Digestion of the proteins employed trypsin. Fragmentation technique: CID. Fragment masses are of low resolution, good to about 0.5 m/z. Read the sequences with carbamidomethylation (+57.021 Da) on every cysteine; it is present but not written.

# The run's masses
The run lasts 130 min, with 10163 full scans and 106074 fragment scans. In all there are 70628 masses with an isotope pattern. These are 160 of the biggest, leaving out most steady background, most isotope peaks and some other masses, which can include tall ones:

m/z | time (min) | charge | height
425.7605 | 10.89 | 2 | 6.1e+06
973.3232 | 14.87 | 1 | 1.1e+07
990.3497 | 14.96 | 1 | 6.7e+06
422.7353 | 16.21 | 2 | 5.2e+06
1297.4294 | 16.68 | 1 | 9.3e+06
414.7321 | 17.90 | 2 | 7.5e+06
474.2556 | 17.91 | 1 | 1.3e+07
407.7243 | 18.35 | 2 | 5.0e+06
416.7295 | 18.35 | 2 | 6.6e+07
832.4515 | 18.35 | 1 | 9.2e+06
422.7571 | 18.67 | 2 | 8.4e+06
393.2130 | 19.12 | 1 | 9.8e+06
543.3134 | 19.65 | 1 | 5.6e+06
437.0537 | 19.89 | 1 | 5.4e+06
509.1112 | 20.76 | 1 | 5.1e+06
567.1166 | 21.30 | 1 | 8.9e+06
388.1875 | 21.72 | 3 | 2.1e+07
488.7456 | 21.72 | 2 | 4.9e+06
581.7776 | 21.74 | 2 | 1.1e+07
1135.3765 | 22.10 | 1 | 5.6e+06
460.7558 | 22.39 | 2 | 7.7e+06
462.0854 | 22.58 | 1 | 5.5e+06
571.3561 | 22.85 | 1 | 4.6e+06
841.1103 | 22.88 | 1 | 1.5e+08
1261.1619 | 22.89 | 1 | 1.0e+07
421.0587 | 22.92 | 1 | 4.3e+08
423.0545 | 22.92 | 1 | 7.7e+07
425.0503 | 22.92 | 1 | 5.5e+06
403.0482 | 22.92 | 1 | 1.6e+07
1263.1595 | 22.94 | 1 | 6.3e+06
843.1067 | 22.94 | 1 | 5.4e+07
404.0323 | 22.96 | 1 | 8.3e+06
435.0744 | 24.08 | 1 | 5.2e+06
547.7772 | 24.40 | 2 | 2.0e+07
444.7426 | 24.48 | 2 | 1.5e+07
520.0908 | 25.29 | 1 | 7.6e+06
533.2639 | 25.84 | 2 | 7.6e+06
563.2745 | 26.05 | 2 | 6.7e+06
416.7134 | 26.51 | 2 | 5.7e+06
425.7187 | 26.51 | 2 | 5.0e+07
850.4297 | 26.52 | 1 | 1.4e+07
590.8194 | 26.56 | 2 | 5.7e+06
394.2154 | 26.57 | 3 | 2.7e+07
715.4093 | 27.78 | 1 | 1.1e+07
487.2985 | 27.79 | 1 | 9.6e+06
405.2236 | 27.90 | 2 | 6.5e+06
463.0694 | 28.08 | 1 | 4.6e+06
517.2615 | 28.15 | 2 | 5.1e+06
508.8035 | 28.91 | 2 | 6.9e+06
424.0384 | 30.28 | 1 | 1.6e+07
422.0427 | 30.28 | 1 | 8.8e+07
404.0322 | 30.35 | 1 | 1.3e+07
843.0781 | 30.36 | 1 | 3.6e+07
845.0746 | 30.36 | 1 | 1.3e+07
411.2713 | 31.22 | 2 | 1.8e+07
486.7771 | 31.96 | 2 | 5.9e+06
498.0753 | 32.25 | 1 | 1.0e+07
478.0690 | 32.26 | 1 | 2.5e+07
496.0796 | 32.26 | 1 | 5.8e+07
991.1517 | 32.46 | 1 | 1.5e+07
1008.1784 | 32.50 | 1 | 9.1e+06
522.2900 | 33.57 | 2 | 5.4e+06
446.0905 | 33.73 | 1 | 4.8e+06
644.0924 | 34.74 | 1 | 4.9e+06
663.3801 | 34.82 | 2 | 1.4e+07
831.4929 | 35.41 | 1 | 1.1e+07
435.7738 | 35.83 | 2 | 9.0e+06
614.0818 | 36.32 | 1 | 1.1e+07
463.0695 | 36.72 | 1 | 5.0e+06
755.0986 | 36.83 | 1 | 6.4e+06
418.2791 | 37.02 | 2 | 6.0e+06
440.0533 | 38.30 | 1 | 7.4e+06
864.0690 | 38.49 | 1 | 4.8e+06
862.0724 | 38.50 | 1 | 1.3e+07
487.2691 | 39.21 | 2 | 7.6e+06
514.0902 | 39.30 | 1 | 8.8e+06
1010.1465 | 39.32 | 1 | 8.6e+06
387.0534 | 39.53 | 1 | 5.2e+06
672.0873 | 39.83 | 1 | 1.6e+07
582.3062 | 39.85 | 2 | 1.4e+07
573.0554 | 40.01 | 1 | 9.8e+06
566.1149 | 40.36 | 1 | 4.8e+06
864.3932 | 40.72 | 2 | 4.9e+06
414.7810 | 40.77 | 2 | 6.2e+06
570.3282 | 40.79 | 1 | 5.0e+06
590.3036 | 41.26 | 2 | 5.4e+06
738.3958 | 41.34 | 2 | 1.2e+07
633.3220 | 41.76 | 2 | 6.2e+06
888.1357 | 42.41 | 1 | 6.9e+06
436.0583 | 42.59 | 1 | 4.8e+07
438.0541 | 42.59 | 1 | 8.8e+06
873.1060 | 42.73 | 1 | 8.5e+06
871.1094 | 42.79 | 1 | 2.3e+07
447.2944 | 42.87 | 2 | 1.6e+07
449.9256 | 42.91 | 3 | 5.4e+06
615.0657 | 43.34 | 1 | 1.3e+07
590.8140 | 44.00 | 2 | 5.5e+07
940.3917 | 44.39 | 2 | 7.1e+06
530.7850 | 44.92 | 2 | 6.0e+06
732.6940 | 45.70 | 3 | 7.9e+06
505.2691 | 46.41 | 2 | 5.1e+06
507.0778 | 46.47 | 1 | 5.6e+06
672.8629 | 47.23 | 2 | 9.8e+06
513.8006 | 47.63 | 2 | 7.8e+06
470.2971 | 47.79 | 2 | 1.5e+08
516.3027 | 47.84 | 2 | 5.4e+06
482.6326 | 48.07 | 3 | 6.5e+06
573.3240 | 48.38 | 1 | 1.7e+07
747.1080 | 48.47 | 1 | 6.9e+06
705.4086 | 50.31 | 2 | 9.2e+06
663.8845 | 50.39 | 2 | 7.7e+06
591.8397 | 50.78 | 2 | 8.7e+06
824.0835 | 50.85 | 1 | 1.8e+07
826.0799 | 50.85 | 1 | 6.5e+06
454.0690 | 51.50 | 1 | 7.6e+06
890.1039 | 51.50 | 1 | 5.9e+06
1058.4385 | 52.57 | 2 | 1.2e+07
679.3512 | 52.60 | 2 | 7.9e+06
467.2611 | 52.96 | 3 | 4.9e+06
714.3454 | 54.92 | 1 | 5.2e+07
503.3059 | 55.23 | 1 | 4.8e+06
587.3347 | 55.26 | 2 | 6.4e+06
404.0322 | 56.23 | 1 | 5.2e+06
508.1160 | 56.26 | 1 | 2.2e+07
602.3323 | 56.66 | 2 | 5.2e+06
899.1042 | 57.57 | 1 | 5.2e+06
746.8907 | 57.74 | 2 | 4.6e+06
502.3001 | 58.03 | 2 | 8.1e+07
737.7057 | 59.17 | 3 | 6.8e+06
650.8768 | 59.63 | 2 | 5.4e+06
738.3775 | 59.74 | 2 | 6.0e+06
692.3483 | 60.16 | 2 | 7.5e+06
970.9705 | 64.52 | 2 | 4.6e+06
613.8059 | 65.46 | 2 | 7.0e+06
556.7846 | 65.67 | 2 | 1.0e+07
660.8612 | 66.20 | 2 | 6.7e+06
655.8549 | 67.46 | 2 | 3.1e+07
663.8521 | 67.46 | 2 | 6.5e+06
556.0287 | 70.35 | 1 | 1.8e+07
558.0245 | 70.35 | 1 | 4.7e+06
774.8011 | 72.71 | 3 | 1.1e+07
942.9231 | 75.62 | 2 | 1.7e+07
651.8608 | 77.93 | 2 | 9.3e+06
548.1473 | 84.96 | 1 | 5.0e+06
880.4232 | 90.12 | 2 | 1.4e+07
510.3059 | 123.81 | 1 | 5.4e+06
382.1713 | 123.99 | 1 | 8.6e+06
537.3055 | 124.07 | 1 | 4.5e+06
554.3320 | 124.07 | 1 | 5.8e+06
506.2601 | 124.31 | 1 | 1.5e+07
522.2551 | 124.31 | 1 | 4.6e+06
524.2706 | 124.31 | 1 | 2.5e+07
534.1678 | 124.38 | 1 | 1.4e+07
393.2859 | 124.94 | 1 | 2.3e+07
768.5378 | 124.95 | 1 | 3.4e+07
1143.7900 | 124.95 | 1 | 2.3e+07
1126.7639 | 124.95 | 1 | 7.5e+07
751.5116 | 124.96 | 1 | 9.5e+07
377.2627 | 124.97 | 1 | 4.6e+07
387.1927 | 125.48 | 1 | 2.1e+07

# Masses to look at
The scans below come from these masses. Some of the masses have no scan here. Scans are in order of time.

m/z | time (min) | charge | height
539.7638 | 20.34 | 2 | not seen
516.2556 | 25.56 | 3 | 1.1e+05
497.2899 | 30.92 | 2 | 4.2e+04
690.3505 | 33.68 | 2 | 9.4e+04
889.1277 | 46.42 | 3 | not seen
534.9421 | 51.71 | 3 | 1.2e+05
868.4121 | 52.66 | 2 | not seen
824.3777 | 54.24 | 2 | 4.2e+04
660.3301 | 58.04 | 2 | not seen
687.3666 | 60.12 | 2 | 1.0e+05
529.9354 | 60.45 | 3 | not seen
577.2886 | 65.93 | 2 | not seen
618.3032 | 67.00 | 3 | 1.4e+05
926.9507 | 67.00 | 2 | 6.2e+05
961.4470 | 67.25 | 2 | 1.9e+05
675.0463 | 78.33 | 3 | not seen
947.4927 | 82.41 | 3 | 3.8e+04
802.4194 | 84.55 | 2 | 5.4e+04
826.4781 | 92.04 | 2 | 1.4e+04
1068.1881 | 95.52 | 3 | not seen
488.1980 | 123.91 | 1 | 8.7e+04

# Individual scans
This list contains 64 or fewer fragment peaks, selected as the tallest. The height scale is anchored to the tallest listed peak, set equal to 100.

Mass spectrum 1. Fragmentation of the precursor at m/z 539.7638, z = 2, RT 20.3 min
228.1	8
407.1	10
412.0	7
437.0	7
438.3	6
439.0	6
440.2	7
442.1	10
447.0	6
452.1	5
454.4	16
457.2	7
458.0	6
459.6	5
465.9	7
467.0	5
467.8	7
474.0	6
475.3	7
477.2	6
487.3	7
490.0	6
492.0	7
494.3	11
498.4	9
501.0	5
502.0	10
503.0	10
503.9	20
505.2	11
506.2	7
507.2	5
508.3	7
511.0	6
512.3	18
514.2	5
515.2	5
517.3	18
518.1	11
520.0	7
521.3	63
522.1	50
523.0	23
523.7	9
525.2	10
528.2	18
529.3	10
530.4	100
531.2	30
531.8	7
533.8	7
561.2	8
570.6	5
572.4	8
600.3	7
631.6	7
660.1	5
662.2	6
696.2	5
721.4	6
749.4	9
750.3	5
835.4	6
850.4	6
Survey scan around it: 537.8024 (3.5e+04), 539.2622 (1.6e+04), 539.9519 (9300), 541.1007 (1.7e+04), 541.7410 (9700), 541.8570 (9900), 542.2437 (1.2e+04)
Labelled peaks:
561.2: y5
662.2: y6
749.4: y7
850.4: y8
454.4: y9^2
228.1: b3
517.3: b6
530.4: precursor-H2O^2
750.3: y7+i
Suggested sequence: GLGTSTAEEGR via the M+1 peak
Reliability: 99%

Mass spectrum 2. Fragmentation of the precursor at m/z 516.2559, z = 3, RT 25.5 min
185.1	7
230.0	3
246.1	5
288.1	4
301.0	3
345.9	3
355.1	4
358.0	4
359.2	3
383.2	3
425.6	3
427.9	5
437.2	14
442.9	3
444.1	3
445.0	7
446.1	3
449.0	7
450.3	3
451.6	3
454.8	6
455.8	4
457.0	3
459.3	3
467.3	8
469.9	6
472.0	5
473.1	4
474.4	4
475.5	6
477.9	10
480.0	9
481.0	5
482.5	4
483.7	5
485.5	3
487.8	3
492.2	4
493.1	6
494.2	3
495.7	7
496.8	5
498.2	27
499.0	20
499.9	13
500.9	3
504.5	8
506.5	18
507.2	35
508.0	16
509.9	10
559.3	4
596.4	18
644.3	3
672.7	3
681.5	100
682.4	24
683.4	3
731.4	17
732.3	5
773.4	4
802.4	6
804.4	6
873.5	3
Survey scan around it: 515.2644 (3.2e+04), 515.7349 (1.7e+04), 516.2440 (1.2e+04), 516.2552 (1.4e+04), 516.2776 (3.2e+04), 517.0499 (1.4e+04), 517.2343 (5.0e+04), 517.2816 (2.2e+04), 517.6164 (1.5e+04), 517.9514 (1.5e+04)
Labelled peaks: none
Suggested sequence: no reliable match

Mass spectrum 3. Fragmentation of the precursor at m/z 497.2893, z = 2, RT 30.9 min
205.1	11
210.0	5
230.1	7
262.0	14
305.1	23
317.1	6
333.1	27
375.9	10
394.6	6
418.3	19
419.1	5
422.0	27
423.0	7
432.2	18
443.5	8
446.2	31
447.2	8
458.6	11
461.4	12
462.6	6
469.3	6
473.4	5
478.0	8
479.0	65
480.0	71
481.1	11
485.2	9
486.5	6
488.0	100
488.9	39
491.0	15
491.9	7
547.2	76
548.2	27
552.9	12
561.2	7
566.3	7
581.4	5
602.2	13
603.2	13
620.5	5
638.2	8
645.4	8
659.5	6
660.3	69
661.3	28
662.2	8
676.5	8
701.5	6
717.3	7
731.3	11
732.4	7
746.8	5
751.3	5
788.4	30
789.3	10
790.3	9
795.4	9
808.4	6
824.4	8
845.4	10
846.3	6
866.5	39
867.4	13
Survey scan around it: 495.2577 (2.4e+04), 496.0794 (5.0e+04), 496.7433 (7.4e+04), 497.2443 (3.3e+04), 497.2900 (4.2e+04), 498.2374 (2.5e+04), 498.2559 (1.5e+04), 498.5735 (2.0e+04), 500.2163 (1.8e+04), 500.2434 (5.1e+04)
Labelled peaks:
262.0: y2
333.1: y3
446.2: y4
808.4: y7
732.4: b7
488.0: precursor-H2O^2
447.2: y4+i
Suggested sequence: GKKFSLADK
Reliability: 50%

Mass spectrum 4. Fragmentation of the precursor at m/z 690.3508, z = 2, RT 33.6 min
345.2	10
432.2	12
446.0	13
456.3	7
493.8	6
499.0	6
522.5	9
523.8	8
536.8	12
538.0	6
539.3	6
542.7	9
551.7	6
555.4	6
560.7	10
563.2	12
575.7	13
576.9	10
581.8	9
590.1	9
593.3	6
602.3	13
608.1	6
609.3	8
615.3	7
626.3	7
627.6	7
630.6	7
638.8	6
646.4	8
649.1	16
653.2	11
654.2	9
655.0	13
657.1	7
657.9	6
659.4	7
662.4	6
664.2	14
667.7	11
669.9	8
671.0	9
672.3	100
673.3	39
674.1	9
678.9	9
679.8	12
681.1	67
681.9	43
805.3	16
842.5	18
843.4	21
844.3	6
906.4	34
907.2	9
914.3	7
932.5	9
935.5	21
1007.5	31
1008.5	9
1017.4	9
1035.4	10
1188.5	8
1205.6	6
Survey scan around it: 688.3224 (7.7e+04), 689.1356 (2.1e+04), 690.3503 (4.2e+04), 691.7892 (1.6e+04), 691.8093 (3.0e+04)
Labelled peaks:
345.2: y3
432.2: y4
563.2: y5
805.3: y7
906.4: y8
1007.5: y9
560.7: y10^2
1035.4: b10
1205.6: b12
551.7: y10-H2O^2
456.3: b5-H2O
672.3: b7-NH3
1017.4: b10-H2O
1188.5: b12-NH3
681.1: precursor-H2O^2
673.3: b7-NH3+i
1008.5: y9+i
Suggested sequence: TGTLTTNQMSAVR
Reliability: 99%

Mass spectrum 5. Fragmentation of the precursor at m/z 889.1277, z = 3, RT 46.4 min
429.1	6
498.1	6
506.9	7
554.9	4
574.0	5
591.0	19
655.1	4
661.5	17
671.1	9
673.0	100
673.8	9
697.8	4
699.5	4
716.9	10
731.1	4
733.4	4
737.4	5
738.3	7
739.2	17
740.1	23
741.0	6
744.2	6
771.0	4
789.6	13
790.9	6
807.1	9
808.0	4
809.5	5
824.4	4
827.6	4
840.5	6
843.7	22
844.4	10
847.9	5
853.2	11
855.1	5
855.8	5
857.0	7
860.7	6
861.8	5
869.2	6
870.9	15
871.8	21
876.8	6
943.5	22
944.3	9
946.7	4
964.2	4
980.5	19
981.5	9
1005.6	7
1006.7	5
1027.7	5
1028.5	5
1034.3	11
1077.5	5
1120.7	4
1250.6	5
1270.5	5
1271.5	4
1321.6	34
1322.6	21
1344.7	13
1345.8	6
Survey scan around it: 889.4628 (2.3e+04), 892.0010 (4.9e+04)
Labelled peaks:
980.5: y10
1344.7: y14
673.0: y14^2
857.0: y18^2
1005.6: y21^2
824.4: b8
1250.6: b12
1321.6: b13
661.5: b13^2
843.7: b17^2
1027.7: b21^2
981.5: y10+i
1322.6: b13+i
1345.8: y14+i
Suggested sequence: KVEVEAAPEPEAAPPAVPAAEPEAPAK
Reliability: 90%

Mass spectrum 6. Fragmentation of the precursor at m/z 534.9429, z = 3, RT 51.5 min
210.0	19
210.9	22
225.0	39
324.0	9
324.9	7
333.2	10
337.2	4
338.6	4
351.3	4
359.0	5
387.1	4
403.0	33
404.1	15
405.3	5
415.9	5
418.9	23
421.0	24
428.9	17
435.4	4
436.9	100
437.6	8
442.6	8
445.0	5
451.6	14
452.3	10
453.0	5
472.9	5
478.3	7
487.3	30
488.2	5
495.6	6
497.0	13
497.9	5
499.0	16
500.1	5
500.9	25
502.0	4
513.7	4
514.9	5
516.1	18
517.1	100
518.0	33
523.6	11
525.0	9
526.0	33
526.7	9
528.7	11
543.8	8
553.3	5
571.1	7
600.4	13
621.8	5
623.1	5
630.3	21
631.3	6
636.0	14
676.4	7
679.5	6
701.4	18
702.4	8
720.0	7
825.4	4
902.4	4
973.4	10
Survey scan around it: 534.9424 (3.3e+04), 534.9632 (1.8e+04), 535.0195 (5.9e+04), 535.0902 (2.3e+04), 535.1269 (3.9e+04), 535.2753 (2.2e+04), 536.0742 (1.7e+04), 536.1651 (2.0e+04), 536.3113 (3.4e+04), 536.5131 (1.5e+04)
Labelled peaks:
333.2: y3
517.1: y5
630.3: y6
701.4: y7
351.3: y7^2
415.9: y8^2
497.0: y9^2
902.4: b8
451.6: b8^2
973.4: b9
487.3: b9^2
543.8: b10^2
600.4: b11^2
636.0: b12^2
679.5: b13^2
442.6: b8-H2O^2
518.0: y5+i
631.3: y6+i
702.4: y7+i
Suggested sequence: SQHAADYEAIIASVK
Reliability: 99%

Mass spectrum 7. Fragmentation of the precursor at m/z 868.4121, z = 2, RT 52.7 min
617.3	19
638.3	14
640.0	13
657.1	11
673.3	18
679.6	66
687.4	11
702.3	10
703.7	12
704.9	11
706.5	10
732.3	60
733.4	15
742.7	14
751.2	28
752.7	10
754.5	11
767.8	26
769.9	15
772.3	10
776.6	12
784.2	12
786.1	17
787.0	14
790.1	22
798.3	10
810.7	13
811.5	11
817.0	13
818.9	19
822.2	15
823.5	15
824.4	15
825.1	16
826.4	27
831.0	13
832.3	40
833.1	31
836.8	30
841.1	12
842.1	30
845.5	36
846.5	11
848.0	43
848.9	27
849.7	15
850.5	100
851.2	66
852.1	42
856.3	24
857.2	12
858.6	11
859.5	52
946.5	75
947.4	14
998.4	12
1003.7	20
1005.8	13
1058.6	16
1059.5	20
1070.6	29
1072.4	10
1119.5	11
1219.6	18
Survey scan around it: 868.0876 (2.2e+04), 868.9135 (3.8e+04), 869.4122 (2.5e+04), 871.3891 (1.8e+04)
Labelled peaks:
617.3: y6
732.3: y7
845.5: y8
946.5: y9
1059.5: y10
1219.6: y11
1119.5: b10
772.3: b7-H2O
859.5: precursor-H2O^2
733.4: y7+i
846.5: y8+i
947.4: y9+i
Suggested sequence: SNSLDCITLDGDQVAK
Reliability: 99%

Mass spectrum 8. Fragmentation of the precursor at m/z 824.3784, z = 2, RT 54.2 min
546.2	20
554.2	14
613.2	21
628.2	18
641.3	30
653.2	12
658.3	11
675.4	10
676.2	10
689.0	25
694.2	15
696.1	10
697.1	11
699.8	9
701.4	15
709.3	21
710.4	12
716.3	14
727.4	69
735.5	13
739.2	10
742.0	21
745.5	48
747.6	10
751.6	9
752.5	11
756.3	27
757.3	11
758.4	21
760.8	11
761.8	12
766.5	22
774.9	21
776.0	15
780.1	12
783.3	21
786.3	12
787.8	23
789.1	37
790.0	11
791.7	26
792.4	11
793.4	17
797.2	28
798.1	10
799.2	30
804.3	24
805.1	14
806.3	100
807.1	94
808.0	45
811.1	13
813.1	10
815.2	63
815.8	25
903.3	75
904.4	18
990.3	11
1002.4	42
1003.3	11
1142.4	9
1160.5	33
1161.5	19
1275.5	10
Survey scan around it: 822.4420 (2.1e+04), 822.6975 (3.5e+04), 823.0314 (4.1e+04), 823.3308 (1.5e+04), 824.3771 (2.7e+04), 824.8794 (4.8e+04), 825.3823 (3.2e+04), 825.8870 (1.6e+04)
Labelled peaks:
554.2: y4
641.3: y5
756.3: y6
903.3: y7
1002.4: y8
1160.5: y10
1275.5: y11
689.0: y12^2
745.5: y13^2
727.4: b8-H2O
815.2: precursor-H2O^2
757.3: y6+i
904.4: y7+i
1003.3: y8+i
1161.5: y10+i
Suggested sequence: GTLTDGTVFDSSYER
Reliability: 99%

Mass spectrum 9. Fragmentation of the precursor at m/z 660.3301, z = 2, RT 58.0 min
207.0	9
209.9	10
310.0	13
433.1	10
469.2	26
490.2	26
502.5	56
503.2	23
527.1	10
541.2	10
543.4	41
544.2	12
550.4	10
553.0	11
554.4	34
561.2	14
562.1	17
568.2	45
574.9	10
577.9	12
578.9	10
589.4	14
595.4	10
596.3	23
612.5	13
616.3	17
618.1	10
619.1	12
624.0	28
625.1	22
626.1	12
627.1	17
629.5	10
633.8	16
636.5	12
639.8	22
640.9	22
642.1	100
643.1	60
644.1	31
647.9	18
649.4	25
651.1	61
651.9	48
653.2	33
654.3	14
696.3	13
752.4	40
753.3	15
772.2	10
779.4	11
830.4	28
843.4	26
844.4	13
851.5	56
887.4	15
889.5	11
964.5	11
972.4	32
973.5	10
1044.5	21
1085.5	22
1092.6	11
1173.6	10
Labelled peaks: none
Suggested sequence: no confident match

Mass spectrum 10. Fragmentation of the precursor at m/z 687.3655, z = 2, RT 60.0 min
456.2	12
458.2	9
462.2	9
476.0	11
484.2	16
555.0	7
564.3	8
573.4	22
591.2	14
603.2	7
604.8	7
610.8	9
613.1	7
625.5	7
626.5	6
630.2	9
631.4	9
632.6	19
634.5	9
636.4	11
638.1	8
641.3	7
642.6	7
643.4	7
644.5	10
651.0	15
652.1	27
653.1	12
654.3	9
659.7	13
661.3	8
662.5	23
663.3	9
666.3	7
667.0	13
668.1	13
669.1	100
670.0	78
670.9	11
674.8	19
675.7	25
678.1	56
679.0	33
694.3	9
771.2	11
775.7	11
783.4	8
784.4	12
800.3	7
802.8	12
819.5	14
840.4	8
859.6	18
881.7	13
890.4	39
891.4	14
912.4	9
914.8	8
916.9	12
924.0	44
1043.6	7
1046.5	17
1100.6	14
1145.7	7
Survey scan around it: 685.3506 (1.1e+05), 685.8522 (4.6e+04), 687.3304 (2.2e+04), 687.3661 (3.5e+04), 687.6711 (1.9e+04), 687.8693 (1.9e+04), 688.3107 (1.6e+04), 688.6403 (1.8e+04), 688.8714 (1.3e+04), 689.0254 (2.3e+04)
Labelled peaks:
603.2: y5
819.5: y7
890.4: y8
1046.5: y10
1145.7: y11
573.4: y11^2
484.2: b5
1100.6: b11
840.4: b9-H2O
456.2: a5
678.1: precursor-H2O^2
891.4: y8+i
Suggested sequence: DIVGVADTSLEVR
Reliability: 99%

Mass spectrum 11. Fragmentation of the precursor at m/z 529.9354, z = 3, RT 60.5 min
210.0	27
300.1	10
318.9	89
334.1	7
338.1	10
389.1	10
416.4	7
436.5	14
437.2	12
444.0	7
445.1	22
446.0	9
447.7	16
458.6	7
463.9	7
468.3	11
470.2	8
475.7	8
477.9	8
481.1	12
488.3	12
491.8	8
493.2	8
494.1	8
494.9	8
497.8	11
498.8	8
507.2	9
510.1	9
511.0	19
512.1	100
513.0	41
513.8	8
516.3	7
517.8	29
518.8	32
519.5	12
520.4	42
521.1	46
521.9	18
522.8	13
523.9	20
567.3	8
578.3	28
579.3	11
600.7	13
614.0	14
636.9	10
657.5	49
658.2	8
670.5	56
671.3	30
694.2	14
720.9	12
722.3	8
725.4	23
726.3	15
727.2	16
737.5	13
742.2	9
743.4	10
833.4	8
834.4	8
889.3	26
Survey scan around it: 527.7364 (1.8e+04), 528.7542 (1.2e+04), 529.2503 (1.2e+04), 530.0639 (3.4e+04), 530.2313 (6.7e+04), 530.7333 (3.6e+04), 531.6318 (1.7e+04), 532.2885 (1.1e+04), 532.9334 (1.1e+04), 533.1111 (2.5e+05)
Labelled peaks:
468.3: y4
567.3: y5
657.5: y11^2
737.5: y12^2
511.0: b8^2
720.9: b12^2
516.3: b4-H2O
523.9: precursor-H2O^3
Suggested sequence: LCIFEDLEVPSHK via the M+1 peak
Reliability: 70%

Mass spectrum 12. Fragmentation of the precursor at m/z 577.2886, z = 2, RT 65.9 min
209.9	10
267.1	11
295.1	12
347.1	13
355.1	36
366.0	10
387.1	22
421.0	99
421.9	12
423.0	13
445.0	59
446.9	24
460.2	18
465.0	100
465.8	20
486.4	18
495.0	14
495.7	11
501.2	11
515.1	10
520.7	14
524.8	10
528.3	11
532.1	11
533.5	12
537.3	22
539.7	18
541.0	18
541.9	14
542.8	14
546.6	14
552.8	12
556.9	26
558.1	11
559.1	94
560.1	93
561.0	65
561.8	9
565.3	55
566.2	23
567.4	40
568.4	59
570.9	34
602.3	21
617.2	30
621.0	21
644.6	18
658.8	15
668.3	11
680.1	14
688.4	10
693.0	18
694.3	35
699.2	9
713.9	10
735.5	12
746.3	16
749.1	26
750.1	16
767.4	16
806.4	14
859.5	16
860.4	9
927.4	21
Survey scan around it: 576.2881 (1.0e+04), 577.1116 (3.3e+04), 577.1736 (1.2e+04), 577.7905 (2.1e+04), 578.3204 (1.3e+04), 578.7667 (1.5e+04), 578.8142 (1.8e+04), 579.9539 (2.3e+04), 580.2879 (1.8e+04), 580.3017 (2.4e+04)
Labelled peaks:
387.1: y3
486.4: y4
617.2: y5
746.3: y6
859.5: y7
295.1: b2
537.3: b4
668.3: b5
767.4: b6
267.1: a2
568.4: precursor-H2O^2
860.4: y7+i
Suggested sequence: FFLEMVPDR
Reliability: 80%

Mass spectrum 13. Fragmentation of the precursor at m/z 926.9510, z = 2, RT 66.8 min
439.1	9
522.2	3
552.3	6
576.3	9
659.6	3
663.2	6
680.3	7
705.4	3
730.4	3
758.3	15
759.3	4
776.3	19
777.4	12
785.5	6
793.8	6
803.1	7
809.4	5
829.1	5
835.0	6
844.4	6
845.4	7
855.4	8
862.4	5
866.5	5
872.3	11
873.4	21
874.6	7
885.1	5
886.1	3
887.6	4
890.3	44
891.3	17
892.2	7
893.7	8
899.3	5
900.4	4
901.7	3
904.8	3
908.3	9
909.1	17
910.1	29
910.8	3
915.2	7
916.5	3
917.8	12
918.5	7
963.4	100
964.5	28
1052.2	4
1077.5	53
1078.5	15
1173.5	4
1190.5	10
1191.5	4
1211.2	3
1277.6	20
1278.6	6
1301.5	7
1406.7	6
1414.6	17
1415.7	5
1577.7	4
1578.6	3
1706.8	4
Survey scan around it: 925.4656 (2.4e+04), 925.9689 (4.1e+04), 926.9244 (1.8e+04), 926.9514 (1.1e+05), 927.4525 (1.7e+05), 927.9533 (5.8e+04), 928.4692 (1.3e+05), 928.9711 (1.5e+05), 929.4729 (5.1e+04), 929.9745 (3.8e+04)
Labelled peaks:
439.1: y3
552.3: y4
680.3: y5
809.4: y6
866.5: y7
963.4: y8
1077.5: y9
1190.5: y10
1277.6: y11
1406.7: y12
835.0: y14^2
576.3: b5
776.3: b7
890.3: b8
1173.5: b11
1301.5: b12
1414.6: b13
1577.7: b14
1706.8: b15
758.3: b7-H2O
872.3: b8-H2O
873.4: b8-NH3
862.4: a8
917.8: precursor-H2O^2
777.4: b7+i
891.3: b8+i
964.5: y8+i
1078.5: y9+i
1191.5: y10+i
1278.6: y11+i
1415.7: b13+i
1578.6: b14+i
Suggested sequence: ALDFESLNPGEQIYEK
Reliability: 99%

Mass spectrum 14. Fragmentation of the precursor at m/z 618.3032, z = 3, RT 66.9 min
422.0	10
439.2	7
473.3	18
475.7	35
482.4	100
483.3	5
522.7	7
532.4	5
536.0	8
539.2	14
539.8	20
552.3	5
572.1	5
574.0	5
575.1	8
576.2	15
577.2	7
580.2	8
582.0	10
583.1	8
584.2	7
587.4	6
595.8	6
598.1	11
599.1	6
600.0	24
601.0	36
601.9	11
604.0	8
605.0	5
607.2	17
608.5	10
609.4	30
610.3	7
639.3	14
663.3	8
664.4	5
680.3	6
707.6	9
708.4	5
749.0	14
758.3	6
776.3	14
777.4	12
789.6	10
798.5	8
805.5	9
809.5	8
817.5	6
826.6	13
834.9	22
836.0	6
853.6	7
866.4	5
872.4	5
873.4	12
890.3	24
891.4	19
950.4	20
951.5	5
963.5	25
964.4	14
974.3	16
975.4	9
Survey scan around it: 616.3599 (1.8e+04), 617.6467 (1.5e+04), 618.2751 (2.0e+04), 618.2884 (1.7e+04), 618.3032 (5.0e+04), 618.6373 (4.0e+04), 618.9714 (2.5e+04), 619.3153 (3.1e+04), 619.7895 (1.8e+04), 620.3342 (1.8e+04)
The same neutral mass as scan 13, in a different charge state and at about the same time. Recurring here: scan 13's b8, y3, y4, y5, y6, y7, y8 and y14^2.
Labelled peaks:
439.2: y3
552.3: y4
680.3: y5
809.5: y6
866.4: y7
963.5: y8
482.4: y8^2
539.2: y9^2
595.8: y10^2
639.3: y11^2
834.9: y14^2
576.2: b5
776.3: b7
890.3: b8
522.7: b10^2
789.6: b14^2
758.3: b7-H2O
577.2: b5+i
964.4: y8+i
Suggested sequence: ALDFESLNPGEQIYEK
Reliability: 99%

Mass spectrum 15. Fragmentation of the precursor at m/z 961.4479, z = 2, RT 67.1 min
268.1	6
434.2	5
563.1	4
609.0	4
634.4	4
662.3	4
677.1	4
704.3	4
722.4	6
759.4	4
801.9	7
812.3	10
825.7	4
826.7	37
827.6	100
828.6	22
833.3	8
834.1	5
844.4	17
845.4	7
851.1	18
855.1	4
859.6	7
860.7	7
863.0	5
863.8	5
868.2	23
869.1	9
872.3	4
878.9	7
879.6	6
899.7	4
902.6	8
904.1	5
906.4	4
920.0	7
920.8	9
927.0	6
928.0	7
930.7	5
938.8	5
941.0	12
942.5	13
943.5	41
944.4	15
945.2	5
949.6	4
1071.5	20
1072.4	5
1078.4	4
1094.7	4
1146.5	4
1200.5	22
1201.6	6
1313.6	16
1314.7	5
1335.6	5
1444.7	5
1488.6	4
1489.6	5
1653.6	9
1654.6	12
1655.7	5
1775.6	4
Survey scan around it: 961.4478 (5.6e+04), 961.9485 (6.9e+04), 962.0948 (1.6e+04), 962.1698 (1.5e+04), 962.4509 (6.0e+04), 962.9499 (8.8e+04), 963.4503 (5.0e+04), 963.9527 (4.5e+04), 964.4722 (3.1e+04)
Labelled peaks:
434.2: y4
563.1: y5
844.4: y8
1071.5: y10
1200.5: y11
1313.6: y12
1444.7: y13
609.0: b5
722.4: b6
851.1: b7
1078.4: b9
1488.6: b13
1775.6: b16
704.3: b6-H2O
833.3: b7-H2O
845.4: y8+i
1072.4: y10+i
1201.6: y11+i
1314.7: y12+i
Suggested sequence: TDCTMLEINPLAETADK
Reliability: 99%

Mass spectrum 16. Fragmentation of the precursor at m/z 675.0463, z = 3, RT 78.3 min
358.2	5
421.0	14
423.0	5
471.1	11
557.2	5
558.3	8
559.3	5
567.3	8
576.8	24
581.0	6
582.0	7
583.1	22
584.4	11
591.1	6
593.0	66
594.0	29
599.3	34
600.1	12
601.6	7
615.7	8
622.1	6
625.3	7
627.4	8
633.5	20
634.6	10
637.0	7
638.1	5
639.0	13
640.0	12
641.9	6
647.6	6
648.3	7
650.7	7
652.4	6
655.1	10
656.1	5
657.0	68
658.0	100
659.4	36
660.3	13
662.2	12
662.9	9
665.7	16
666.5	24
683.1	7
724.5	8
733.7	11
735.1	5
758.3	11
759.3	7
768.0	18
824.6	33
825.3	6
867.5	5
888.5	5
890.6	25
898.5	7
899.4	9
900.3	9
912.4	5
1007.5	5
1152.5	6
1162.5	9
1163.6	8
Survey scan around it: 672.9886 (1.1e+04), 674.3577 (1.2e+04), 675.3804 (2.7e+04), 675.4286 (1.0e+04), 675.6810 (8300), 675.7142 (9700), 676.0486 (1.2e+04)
Labelled peaks:
358.2: y3
471.1: y4
659.4: y6
758.3: y7
666.5: y12^2
735.1: y13^2
1152.5: b10
576.8: b10^2
633.5: b11^2
733.7: b13^2
890.6: b16^2
593.0: y11-H2O^2
768.0: b14-H2O^2
824.6: b15-H2O^2
660.3: y6+i
Suggested sequence: ISQLLHESLMLVTSLNPK
Reliability: 99%

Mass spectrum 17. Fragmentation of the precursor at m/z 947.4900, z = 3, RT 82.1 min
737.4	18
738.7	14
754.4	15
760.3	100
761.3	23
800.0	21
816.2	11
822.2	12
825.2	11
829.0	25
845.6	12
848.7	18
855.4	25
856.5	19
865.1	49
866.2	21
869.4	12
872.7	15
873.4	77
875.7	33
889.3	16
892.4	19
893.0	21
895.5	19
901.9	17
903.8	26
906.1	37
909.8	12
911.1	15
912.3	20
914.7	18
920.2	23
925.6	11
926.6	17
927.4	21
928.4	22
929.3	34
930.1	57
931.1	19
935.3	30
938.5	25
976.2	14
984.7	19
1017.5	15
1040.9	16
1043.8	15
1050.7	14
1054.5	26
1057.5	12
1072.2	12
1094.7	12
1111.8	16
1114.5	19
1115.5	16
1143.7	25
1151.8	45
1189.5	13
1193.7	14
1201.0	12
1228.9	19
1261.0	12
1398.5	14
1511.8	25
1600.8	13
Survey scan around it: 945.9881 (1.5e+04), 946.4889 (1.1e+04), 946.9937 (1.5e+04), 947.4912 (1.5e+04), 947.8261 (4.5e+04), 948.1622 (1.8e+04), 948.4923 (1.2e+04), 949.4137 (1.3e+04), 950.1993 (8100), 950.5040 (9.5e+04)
Labelled peaks:
760.3: y6
873.4: y7
1057.5: y9
1114.5: y10
1094.7: y20^2
1151.8: y21^2
1201.0: y22^2
754.4: b7
912.3: b9
1511.8: b14
800.0: b15^2
892.4: b17^2
984.7: b19^2
737.4: b7-NH3
895.5: b9-NH3
761.3: y6+i
1115.5: y10+i
Suggested sequence: VVQLVNTASDEELLSQGLALNDDLQR
Reliability: 90%

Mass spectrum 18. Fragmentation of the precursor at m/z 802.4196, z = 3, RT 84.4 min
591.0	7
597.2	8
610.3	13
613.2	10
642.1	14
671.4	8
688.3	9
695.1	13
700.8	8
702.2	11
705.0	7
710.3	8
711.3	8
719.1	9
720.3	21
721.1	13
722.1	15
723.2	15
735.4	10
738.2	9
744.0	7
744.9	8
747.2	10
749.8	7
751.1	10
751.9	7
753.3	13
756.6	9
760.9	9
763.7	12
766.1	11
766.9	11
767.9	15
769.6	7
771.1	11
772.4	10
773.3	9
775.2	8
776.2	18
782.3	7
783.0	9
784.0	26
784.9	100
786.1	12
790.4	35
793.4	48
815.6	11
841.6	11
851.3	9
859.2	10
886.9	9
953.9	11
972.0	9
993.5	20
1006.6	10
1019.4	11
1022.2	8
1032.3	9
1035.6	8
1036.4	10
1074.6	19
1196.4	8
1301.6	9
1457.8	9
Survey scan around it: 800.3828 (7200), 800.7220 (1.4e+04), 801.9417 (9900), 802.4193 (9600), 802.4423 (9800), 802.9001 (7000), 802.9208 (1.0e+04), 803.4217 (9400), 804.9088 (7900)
Labelled peaks: none
Suggested sequence: none found

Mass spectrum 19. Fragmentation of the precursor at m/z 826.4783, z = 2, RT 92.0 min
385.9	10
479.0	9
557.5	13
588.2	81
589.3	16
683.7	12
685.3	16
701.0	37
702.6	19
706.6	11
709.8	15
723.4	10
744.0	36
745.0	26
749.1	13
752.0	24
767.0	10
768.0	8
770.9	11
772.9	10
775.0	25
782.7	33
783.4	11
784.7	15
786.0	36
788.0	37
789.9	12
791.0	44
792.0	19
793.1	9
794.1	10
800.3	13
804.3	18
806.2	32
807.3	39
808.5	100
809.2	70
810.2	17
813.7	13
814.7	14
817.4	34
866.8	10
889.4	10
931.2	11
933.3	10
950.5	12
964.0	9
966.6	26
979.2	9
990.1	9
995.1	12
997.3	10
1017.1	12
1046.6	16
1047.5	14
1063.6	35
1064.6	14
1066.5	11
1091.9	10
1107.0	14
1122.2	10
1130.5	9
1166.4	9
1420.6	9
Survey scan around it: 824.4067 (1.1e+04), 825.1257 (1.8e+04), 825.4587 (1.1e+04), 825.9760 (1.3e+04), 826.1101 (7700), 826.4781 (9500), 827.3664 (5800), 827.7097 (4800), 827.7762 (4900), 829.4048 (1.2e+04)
Labelled peaks:
588.2: y6
701.0: y7
723.4: b6
950.5: b8
1063.6: b9
933.3: b8-NH3
1046.6: b9-NH3
589.3: y6+i
1064.6: b9+i
Suggested sequence: VLFSLYNLLPSLSGK via the M+1 peak
Reliability: 75%

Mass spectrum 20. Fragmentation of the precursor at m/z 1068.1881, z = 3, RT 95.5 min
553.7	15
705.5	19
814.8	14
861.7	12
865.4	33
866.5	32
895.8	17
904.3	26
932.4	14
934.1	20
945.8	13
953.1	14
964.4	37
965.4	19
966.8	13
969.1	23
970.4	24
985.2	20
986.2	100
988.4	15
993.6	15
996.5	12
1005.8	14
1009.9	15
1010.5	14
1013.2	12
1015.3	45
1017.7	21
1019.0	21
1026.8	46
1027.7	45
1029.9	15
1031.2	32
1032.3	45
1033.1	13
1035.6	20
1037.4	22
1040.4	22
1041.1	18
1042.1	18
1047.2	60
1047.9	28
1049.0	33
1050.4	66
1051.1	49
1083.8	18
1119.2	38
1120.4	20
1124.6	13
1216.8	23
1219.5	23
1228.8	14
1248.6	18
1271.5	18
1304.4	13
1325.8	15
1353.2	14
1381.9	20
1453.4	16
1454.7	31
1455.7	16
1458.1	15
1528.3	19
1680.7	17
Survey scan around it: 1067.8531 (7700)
Labelled peaks:
705.5: y6
865.4: y7
964.4: y8
1035.6: y9
970.4: b9
1453.4: b13
1680.7: b16
934.1: b18^2
1047.9: b20^2
1083.8: b21^2
1119.2: b22^2
1248.6: b24^2
965.4: y8+i
Suggested sequence: IGVPANEECCPLLGGLADLDAAVCLCTAIK via the M+2 peak
Reliability: 90%

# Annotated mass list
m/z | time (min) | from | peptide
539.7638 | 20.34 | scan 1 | GLGTSTAEEGR via the M+1 peak
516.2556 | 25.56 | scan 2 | unassigned
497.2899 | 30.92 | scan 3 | GKKFSLADK (uncertain)
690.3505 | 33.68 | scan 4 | TGTLTTNQMSAVR
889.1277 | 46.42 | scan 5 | KVEVEAAPEPEAAPPAVPAAEPEAPAK
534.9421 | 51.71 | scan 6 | SQHAADYEAIIASVK
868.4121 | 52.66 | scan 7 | SNSLDCITLDGDQVAK
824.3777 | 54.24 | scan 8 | GTLTDGTVFDSSYER
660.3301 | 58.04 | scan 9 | unassigned
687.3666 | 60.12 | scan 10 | DIVGVADTSLEVR
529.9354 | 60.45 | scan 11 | LCIFEDLEVPSHK via the M+1 peak (uncertain)
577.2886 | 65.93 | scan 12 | FFLEMVPDR (uncertain)
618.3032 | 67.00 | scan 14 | ALDFESLNPGEQIYEK
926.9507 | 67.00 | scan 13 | ALDFESLNPGEQIYEK
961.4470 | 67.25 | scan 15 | TDCTMLEINPLAETADK
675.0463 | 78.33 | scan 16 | ISQLLHESLMLVTSLNPK
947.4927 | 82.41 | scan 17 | VVQLVNTASDEELLSQGLALNDDLQR
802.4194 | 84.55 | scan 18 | unassigned
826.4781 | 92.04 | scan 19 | VLFSLYNLLPSLSGK via the M+1 peak (uncertain)
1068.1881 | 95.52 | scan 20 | IGVPANEECCPLLGGLADLDAAVCLCTAIK via the M+2 peak
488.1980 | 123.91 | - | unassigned